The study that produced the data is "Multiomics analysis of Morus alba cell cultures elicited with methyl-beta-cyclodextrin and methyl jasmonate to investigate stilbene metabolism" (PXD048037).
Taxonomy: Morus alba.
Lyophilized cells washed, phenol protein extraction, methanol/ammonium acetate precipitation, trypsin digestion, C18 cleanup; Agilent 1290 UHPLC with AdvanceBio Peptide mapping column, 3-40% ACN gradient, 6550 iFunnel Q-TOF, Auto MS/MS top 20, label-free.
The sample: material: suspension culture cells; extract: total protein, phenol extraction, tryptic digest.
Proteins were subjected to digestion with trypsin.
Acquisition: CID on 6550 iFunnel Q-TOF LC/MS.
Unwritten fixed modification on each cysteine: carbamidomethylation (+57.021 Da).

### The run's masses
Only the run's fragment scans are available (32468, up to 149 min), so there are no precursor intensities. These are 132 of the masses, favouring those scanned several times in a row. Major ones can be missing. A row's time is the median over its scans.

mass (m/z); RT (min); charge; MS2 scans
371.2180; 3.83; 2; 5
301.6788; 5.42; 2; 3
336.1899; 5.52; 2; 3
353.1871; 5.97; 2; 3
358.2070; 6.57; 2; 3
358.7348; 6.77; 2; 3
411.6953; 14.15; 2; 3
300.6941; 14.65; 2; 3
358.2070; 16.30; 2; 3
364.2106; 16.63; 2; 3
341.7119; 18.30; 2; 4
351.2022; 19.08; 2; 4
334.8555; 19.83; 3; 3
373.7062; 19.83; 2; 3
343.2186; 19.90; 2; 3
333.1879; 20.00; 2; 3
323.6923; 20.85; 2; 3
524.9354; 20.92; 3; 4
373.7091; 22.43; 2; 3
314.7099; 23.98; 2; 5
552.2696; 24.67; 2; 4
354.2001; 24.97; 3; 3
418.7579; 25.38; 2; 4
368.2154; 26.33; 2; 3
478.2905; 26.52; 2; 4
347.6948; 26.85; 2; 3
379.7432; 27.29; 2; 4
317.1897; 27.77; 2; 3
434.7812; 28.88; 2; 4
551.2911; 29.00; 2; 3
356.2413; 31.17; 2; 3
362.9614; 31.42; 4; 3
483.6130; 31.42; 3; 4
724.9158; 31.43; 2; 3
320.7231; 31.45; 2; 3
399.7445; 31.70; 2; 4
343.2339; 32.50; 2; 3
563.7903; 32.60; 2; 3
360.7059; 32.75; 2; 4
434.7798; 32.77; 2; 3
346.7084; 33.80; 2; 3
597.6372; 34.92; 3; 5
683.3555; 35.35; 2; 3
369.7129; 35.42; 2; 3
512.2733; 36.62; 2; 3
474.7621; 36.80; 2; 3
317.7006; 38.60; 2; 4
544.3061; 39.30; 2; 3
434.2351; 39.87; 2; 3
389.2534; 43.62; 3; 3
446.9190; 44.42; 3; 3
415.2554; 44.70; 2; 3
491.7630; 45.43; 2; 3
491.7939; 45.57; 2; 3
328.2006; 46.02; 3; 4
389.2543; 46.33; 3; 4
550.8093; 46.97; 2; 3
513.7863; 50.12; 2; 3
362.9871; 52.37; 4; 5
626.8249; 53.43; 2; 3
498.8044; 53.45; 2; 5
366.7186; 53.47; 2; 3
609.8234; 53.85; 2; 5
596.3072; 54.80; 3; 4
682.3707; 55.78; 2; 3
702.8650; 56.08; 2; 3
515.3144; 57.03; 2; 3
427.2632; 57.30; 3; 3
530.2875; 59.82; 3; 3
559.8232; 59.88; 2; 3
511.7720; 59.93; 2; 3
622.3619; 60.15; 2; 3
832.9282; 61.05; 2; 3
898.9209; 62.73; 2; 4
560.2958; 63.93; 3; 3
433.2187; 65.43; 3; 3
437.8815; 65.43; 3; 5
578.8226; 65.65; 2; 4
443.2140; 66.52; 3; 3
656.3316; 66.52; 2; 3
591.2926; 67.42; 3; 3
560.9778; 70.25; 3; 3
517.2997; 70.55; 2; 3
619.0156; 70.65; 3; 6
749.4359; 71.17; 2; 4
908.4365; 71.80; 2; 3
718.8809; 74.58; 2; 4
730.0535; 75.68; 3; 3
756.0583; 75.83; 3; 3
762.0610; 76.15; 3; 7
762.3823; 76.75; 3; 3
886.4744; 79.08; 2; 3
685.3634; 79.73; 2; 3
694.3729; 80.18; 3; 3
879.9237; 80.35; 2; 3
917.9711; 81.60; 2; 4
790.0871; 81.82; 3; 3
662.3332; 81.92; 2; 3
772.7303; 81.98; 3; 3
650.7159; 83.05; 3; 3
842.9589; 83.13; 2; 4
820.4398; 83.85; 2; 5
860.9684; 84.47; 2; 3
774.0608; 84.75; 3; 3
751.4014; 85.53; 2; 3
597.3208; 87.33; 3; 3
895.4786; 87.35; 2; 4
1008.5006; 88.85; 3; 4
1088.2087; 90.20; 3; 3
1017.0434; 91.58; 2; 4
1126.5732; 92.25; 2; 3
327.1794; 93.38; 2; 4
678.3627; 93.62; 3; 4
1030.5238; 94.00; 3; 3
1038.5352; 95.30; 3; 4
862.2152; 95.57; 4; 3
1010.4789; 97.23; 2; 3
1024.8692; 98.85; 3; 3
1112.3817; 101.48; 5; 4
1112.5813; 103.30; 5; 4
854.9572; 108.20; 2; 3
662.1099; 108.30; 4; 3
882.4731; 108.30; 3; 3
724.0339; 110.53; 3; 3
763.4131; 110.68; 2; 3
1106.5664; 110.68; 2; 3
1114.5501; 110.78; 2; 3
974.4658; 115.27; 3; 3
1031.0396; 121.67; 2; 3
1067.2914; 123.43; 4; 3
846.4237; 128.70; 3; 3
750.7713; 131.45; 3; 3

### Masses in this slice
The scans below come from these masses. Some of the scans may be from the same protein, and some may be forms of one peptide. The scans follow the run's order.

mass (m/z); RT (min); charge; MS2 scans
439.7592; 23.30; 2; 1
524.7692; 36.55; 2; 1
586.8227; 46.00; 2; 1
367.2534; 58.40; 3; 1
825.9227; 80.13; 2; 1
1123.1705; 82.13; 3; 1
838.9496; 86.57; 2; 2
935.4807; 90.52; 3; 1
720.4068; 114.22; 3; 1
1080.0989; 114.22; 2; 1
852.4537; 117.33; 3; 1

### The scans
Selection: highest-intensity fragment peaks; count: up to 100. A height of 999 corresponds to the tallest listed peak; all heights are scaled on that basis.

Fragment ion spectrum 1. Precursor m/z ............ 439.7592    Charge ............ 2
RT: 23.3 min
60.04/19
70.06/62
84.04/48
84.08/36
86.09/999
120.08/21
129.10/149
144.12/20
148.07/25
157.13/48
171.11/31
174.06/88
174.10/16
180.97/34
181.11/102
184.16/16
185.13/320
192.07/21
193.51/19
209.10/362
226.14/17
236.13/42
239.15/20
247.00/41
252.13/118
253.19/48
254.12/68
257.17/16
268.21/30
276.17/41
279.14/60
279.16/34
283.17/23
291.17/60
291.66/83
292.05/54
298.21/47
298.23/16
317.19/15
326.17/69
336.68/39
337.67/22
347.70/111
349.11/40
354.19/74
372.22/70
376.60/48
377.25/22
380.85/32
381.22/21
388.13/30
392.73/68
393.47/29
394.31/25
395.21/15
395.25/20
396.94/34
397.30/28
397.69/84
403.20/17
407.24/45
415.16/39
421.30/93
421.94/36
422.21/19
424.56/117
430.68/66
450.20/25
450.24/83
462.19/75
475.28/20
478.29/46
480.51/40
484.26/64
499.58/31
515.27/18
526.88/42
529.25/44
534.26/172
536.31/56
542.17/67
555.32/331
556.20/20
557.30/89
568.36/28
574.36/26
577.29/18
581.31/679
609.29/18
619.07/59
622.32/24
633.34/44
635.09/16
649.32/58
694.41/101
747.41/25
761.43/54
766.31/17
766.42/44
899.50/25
Potential peptides:
#1 LAIPAHTR (70%)
#2 other (30%)
Source protein: Adrenodoxin-like protein (L484_014485, W9RU39, Morus notabilis), if the peptide is right
What each peak is: y2 at 276.17, y4 at 484.26, y5 at 581.31, y5(2+) at 291.17, y6 at 694.41, y6(2+) at 347.70, b2 at 185.13, y3-H2O at 395.21, y7-H2O at 747.41, b4-H2O at 377.25, Imm-P at 70.06, Imm-L/I at 86.09

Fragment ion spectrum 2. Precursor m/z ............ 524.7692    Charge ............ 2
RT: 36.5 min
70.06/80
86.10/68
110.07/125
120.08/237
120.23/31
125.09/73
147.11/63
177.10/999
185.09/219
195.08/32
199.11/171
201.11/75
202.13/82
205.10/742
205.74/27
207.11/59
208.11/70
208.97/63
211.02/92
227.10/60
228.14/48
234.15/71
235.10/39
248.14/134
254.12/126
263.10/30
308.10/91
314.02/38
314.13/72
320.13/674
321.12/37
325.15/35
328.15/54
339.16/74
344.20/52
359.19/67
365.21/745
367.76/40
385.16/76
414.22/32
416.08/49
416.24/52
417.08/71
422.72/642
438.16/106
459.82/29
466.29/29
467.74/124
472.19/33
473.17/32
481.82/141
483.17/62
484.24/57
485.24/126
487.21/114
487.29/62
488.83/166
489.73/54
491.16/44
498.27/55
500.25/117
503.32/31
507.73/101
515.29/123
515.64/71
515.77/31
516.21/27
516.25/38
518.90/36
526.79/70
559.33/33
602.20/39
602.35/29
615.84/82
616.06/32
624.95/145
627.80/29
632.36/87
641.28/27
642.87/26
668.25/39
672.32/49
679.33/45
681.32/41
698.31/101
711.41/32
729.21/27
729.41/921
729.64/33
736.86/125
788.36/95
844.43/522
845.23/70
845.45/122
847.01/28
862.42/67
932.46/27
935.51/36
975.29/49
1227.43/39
Potential peptides:
#1 GFDPETGVVK (90%)
Source protein: NifU-like protein 4 (L484_018328, W9QGE4, Morus notabilis)
What each peak is: y5 at 503.32, y6 at 632.36, y7 at 729.41, y7(2+) at 365.21, y8 at 844.43, y8(2+) at 422.72, b2 at 205.10, b3 at 320.13, y7-H2O at 711.41, y8-NH3(2+) at 414.22, a2 at 177.10, precursor-NH3(2+) at 516.25, internal PE at 227.10, internal PETGV at 484.24, Imm-P at 70.06, Imm-F at 120.08

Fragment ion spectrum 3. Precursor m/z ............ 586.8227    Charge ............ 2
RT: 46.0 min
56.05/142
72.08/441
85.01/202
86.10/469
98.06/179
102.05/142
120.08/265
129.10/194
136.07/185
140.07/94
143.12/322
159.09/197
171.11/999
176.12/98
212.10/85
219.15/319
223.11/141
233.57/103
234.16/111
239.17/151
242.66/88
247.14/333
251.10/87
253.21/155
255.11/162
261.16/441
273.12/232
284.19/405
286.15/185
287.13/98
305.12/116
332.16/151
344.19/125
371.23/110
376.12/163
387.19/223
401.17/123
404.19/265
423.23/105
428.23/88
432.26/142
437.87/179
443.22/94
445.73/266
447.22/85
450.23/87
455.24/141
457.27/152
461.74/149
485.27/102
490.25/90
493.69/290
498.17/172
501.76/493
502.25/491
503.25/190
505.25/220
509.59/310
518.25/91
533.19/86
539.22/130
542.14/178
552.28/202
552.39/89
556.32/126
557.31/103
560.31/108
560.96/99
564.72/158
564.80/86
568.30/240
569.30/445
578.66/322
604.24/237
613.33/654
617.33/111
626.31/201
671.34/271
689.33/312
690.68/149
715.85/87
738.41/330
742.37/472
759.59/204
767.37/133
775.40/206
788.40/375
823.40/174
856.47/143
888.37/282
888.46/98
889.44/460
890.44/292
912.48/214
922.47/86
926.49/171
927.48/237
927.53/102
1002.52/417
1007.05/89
Potential peptides:
#1 AVLFEGPPGTGK (90%)
Source protein: Cell division cycle protein 48-like protein (L484_014150, W9R972, Morus notabilis)
What each peak is: y6 at 556.32, y7 at 613.33, y8 at 742.37, y9 at 889.44, y10 at 1002.52, y10(2+) at 501.76, b2 at 171.11, b3 at 284.19, b5 at 560.31, b6 at 617.33, y4-H2O at 344.19, a2 at 143.12, Imm-V at 72.08, Imm-L/I at 86.10, Imm-E at 102.05, Imm-F at 120.08

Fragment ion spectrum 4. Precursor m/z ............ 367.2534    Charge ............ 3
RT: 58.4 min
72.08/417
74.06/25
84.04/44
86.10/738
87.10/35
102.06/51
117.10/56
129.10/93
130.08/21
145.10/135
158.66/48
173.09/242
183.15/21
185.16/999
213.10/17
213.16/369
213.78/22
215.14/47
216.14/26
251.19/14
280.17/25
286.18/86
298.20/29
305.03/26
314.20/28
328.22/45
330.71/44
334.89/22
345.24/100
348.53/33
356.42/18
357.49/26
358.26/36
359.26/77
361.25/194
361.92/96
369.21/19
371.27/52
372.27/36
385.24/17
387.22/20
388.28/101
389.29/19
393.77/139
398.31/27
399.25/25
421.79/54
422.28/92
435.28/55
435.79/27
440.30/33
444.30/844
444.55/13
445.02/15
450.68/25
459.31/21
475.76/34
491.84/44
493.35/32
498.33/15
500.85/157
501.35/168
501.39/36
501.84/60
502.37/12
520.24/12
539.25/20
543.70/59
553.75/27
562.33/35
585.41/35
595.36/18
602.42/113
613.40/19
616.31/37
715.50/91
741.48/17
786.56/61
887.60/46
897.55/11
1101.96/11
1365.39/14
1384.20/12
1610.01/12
Potential peptides:
#1 VITALTLLKK (99%)
Source protein: Proteasome subunit beta (L484_017699, W9SWZ3, Morus notabilis)
What each peak is: y4(2+) at 251.19, y5 at 602.42, y6 at 715.50, y6(2+) at 358.26, y7 at 786.56, y8 at 887.60, y8(2+) at 444.30, y9(2+) at 500.85, b2 at 213.16, b3 at 314.20, b4 at 385.24, b5 at 498.33, y3-NH3 at 371.27, y8-NH3(2+) at 435.79, y9-H2O(2+) at 491.84, a2 at 185.16, precursor-H2O(3+) at 361.25, internal TA-CO at 145.10, internal TA at 173.09, internal IT at 215.14, internal ITA at 286.18, Imm-V at 72.08, Imm-L/I at 86.10, y9(2+)+i at 501.35

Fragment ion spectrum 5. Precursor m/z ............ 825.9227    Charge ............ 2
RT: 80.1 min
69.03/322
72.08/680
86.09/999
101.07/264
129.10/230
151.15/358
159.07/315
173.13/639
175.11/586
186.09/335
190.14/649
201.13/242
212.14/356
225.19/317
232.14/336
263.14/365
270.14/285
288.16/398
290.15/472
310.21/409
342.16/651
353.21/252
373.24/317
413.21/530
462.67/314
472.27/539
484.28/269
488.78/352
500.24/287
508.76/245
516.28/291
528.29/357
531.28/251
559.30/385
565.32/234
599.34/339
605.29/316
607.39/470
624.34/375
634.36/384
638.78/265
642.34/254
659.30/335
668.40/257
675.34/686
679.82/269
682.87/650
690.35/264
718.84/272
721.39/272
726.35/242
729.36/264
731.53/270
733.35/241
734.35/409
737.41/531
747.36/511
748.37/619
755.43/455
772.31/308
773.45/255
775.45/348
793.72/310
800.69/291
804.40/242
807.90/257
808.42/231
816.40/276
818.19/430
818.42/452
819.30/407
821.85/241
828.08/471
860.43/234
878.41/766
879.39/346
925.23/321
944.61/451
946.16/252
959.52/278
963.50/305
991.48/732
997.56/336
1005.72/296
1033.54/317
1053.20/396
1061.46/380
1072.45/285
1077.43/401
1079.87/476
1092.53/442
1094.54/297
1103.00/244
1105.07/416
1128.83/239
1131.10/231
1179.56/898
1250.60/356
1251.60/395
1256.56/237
Potential peptides:
#1 LSSLASTLMTDLQDR (99%)
Source protein: Putative ADP-ribosylation factor GTPase-activating protein AGD9 (L484_023249, W9RN38, Morus notabilis)
What each peak is: y2 at 290.15, y6 at 747.36, y7 at 878.41, y8 at 991.48, y9 at 1092.53, y10 at 1179.56, y11 at 1250.60, b2 at 201.13, b3 at 288.16, b5 at 472.27, b6 at 559.30, b8 at 773.45, y6-H2O at 729.36, b3-H2O at 270.14, b7-H2O at 642.34, b8-H2O at 755.43, a2 at 173.13, Imm-L/I at 86.09, Imm-Q at 101.07, y11+i at 1251.60

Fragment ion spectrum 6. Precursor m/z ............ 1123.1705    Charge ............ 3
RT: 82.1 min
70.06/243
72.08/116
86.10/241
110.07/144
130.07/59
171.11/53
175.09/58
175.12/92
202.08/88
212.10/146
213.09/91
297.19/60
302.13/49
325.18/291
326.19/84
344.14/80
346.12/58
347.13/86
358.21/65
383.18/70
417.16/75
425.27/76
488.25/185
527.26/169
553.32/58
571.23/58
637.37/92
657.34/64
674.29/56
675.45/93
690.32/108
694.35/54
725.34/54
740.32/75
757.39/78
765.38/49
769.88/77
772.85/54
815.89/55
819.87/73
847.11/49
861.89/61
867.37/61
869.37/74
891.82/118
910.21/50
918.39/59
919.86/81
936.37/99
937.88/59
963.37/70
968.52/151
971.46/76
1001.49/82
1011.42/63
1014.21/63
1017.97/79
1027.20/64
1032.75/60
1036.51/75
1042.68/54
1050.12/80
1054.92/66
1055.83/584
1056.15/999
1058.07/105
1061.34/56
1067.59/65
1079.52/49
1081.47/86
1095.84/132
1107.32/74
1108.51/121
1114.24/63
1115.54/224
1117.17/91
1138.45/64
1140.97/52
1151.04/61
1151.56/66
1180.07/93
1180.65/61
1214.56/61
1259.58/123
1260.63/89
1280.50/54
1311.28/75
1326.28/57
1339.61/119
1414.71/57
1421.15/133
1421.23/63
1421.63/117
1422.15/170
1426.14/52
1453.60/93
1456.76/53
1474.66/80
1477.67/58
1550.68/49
Potential peptides:
#1 MAPNIYCCGAGTAADTEAVTDMVSSQLQLHR (90%)
Source protein: Proteasome subunit beta (L484_017699, W9SWZ3, Morus notabilis)
What each peak is: y1 at 175.12, y3 at 425.27, y4 at 553.32, y8 at 968.52, y9 at 1067.59, y11(2+) at 657.34, y12 at 1414.71, y13(2+) at 757.39, y19(2+) at 1036.51, y21(2+) at 1115.54, y22(2+) at 1151.04, y24(2+) at 1259.58, y25(2+) at 1339.61, y26(2+) at 1421.15, y27(2+) at 1477.67, b5 at 527.26, b6 at 690.32, b10 at 1138.45, a2 at 175.09, precursor-H2O(3+) at 1117.17, internal TEA at 302.13, internal PNI at 325.18, internal CGAG at 346.12, internal ADTE at 417.16, internal PNIY at 488.25, Imm-P at 70.06, Imm-V at 72.08, Imm-L/I at 86.10, Imm-H at 110.07

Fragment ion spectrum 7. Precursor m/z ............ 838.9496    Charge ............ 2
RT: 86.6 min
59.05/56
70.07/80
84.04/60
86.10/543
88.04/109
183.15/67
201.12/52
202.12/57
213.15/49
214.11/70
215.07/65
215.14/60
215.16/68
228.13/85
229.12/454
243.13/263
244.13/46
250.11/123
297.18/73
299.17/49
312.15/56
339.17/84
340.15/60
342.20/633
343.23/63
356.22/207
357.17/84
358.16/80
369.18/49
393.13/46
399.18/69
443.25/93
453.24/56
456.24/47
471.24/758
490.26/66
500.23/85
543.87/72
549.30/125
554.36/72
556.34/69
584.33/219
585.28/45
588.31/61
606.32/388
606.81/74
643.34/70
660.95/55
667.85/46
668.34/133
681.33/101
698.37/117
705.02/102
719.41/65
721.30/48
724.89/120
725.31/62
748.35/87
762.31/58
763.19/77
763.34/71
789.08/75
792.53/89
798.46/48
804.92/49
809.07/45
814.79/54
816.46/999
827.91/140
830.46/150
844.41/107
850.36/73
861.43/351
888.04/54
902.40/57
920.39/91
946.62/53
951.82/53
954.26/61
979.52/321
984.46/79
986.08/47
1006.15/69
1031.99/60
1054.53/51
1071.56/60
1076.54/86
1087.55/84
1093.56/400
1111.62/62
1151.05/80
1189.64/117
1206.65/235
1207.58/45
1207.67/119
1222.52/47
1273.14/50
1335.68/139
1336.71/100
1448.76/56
Potential peptides:
#1 DLLEINYPIGPFGTK (99%)
Source protein: Cytochrome c oxidase subunit 5b-2 (L484_005136, W9QF69, Morus notabilis)
What each peak is: y5 at 549.30, y6 at 606.32, y7 at 719.41, y8 at 816.46, y9 at 979.52, y9(2+) at 490.26, y10 at 1093.56, y11 at 1206.65, y12 at 1335.68, y12(2+) at 668.34, y13 at 1448.76, y13(2+) at 724.89, b2 at 229.12, b3 at 342.20, b4 at 471.24, b5 at 584.33, b6 at 698.37, b7 at 861.43, b9 at 1071.56, y6-H2O at 588.31, y10-NH3 at 1076.54, b4-H2O at 453.24, b7-NH3 at 844.41, b9-NH3 at 1054.53, a1 at 88.04, a2 at 201.12, internal LE-CO at 215.14, internal IN at 228.13, internal LE at 243.13, internal EIN-H2O at 339.17, internal LLE at 356.22, internal EIN at 357.17, Imm-P at 70.07, Imm-L/I at 86.10

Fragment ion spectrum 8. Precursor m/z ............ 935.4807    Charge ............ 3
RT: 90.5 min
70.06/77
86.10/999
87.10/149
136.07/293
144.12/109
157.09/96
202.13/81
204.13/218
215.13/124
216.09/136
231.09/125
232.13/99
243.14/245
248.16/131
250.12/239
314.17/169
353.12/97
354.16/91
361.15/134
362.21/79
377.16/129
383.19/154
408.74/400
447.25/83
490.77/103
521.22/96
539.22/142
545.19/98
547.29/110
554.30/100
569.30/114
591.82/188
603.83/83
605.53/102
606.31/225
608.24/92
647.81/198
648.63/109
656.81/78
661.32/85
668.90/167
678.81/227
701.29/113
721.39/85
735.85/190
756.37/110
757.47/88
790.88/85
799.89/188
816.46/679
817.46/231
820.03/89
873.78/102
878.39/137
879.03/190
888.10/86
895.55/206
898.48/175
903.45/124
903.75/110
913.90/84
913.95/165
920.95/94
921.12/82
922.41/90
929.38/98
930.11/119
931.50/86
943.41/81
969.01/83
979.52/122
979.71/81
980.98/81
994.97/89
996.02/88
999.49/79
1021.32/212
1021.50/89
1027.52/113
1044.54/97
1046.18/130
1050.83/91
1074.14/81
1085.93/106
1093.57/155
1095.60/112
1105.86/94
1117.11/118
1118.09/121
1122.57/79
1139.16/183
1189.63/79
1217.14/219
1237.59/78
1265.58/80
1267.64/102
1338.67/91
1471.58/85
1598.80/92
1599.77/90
Relative to scan 7, this peptide measures about 1127.54 Da heavier. The peaks in common include that scan's y6, y8, y9 and y10. Shifted by that mass: that scan's b4 to 1598.80 (b14 here).
Potential peptides:
#1 EELEAELEGKDLLEINYPIGPFGTK (90%)
Source protein: Cytochrome c oxidase subunit 5b-2 (L484_005136, W9QF69, Morus notabilis)
What each peak is: y2 at 248.16, y6 at 606.31, y8 at 816.46, y8(2+) at 408.74, y9 at 979.52, y10 at 1093.57, y10(2+) at 547.29, y11(2+) at 603.83, y17(2+) at 931.50, y18(2+) at 996.02, y20(2+) at 1117.11, y22(2+) at 1217.14, b6 at 701.29, b14 at 1598.80, b14(2+) at 799.89, b17(2+) at 994.97, y11-NH3 at 1189.63, b3-H2O at 354.16, b12-H2O at 1338.67, b14-H2O(2+) at 790.88, a2 at 231.09, internal LEA at 314.17, internal PIGPFG at 569.30, Imm-P at 70.06, Imm-L/I at 86.10

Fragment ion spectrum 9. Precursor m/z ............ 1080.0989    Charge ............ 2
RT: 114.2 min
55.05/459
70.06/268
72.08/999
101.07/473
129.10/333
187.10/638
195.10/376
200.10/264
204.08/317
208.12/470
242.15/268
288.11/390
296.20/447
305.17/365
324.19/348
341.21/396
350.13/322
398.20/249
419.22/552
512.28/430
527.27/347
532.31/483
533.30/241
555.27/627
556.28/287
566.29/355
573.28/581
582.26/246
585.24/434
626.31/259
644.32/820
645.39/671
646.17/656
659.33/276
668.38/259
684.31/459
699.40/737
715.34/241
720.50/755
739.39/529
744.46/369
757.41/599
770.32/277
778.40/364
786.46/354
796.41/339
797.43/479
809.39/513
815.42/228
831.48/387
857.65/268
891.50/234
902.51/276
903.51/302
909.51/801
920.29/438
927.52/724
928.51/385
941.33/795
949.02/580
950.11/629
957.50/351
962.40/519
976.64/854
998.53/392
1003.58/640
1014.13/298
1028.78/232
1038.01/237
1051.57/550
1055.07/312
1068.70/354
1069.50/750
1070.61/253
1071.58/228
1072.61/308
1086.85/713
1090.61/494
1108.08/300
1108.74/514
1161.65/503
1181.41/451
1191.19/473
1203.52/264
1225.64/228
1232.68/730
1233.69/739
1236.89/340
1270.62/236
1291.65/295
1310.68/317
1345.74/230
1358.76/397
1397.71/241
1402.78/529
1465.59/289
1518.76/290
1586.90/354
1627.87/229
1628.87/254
Potential peptides:
#1 ADVSTVALGIAASTASVILGGGTK (99%)
Source protein: ATP-dependent Clp protease proteolytic subunit (L484_025970, W9RI69, Morus notabilis)
What each peak is: y5 at 419.22, y6 at 532.31, y7 at 645.39, y8 at 744.46, y9 at 831.48, y10 at 902.51, y11 at 1003.58, y12 at 1090.61, y13 at 1161.65, y14 at 1232.68, y16 at 1402.78, y18 at 1586.90, b6 at 573.28, b7 at 644.32, b8 at 757.41, b10 at 927.52, b11 at 998.53, b18 at 1627.87, y1-H2O at 129.10, y12-H2O at 1072.61, b6-H2O at 555.27, b7-H2O at 626.31, b8-H2O at 739.39, b9-H2O at 796.41, b10-H2O at 909.51, b12-H2O at 1051.57, b15-H2O at 1310.68, b16-H2O at 1397.71, precursor-NH3(2+) at 1071.58, internal ALG at 242.15, Imm-V at 72.08, y10+i at 903.51, y14+i at 1233.69, b18+i at 1628.87

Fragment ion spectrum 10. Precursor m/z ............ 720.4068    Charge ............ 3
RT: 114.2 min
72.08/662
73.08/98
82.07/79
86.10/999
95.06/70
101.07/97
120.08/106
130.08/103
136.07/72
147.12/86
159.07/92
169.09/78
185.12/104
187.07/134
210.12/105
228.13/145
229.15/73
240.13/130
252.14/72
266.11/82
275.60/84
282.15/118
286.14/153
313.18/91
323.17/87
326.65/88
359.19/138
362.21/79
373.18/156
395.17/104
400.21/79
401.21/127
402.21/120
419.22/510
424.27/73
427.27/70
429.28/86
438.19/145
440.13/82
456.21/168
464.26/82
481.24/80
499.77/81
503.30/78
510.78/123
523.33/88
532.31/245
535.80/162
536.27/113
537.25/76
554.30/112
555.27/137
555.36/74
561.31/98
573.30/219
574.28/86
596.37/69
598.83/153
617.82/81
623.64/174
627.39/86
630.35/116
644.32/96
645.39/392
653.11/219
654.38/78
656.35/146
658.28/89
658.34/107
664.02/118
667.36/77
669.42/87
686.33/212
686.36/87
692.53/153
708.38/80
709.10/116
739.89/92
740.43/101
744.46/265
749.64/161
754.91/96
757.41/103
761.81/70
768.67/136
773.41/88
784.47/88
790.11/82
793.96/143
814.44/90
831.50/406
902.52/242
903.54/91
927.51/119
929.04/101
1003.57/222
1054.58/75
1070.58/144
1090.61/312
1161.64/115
The same neutral mass as scan 9, in a different charge state and at about the same time. The peaks in common include that scan's y5, y6, y7, y8, y10, y11, y12 and y13.
Potential peptides:
#1 ADVSTVALGIAASTASVILGGGTK (99%)
Source protein: ATP-dependent Clp protease proteolytic subunit (L484_025970, W9RI69, Morus notabilis)
What each peak is: y1 at 147.12, y4 at 362.21, y5 at 419.22, y5(2+) at 210.12, y6 at 532.31, y7 at 645.39, y8 at 744.46, y9 at 831.50, y10 at 902.52, y11 at 1003.57, y12 at 1090.61, y13 at 1161.64, y18(2+) at 793.96, b2 at 187.07, b3 at 286.14, b4 at 373.18, b6 at 573.30, b7 at 644.32, b8 at 757.41, b9 at 814.44, b10 at 927.51, y5-H2O at 401.21, y7-H2O at 627.39, y21-NH3(2+) at 929.04, b5-H2O at 456.21, b6-H2O at 555.27, a2 at 159.07, internal LGG at 228.13, internal STVA at 359.19, Imm-V at 72.08, Imm-L/I at 86.10, Imm-V+i at 73.08

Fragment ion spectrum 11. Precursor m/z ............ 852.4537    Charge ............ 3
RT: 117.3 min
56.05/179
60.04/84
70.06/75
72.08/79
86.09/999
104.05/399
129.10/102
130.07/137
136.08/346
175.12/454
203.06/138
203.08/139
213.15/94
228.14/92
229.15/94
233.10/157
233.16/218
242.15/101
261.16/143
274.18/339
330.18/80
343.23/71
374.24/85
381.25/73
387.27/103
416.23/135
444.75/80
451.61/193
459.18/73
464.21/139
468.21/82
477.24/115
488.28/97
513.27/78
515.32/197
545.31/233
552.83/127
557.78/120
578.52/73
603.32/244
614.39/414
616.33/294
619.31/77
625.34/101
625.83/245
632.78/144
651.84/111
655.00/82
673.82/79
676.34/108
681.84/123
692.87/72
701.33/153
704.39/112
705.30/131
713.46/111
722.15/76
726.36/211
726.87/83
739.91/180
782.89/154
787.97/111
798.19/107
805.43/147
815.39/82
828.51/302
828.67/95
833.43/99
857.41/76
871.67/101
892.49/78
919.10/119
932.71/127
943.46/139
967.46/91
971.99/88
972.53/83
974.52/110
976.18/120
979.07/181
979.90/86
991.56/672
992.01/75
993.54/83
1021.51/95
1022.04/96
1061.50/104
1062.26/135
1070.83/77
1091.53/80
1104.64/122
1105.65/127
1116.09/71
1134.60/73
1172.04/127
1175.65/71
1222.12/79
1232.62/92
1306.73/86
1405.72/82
Potential peptides:
#1 LFINSTGGSLSATMAIYDVVQLVR (99%)
Source protein: ATP-dependent Clp protease proteolytic subunit (L484_025970, W9RI69, Morus notabilis)
What each peak is: y1 at 175.12, y2 at 274.18, y3 at 387.27, y5 at 614.39, y6 at 713.46, y7 at 828.51, y8 at 991.56, y9 at 1104.64, y9(2+) at 552.83, y11 at 1306.73, y12(2+) at 704.39, y13(2+) at 739.91, b2 at 261.16, b3 at 374.24, b4 at 488.28, y8-NH3 at 974.52, b10-H2O at 972.53, b13-NH3 at 1232.62, a2 at 233.16, Imm-S at 60.04, Imm-L/I at 86.09, Imm-M at 104.05, Imm-Y at 136.08, y9+i at 1105.65

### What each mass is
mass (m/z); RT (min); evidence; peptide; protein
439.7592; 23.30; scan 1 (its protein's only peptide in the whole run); LAIPAHTR (uncertain); Adrenodoxin-like protein (W9RU39), if the peptide is right (rests on one peptide)
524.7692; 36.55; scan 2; GFDPETGVVK; NifU-like protein 4 (W9QGE4)
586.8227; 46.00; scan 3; AVLFEGPPGTGK; Cell division cycle protein 48-like protein (W9R972)
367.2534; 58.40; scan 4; VITALTLLKK; Proteasome subunit beta (W9SWZ3)
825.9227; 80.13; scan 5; LSSLASTLMTDLQDR; Putative ADP-ribosylation factor GTPase-activating protein AGD9 (W9RN38)
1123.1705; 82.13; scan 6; MAPNIYCCGAGTAADTEAVTDMVSSQLQLHR; Proteasome subunit beta (W9SWZ3)
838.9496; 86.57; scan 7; DLLEINYPIGPFGTK; Cytochrome c oxidase subunit 5b-2 (W9QF69)
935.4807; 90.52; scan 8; EELEAELEGKDLLEINYPIGPFGTK; Cytochrome c oxidase subunit 5b-2 (W9QF69)
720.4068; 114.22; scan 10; ADVSTVALGIAASTASVILGGGTK; ATP-dependent Clp protease proteolytic subunit (W9RI69)
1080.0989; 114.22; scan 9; ADVSTVALGIAASTASVILGGGTK; ATP-dependent Clp protease proteolytic subunit (W9RI69)
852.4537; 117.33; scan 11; LFINSTGGSLSATMAIYDVVQLVR; ATP-dependent Clp protease proteolytic subunit (W9RI69)

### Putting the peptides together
- Scans 4 and 6: 2 peptides of Proteasome subunit beta (L484_017699, W9SWZ3, Morus notabilis). These scans cover residues 76-106 and 115-124 of its 273 residues.
- Scans 7 and 8: 2 peptides of Cytochrome c oxidase subunit 5b-2 (L484_005136, W9QF69, Morus notabilis). These scans cover residues 75-99 of its 168 residues.
- Scans 9, 10 and 11: 2 peptides of ATP-dependent Clp protease proteolytic subunit (L484_025970, W9RI69, Morus notabilis). These scans cover residues 123-170 of its 293 residues.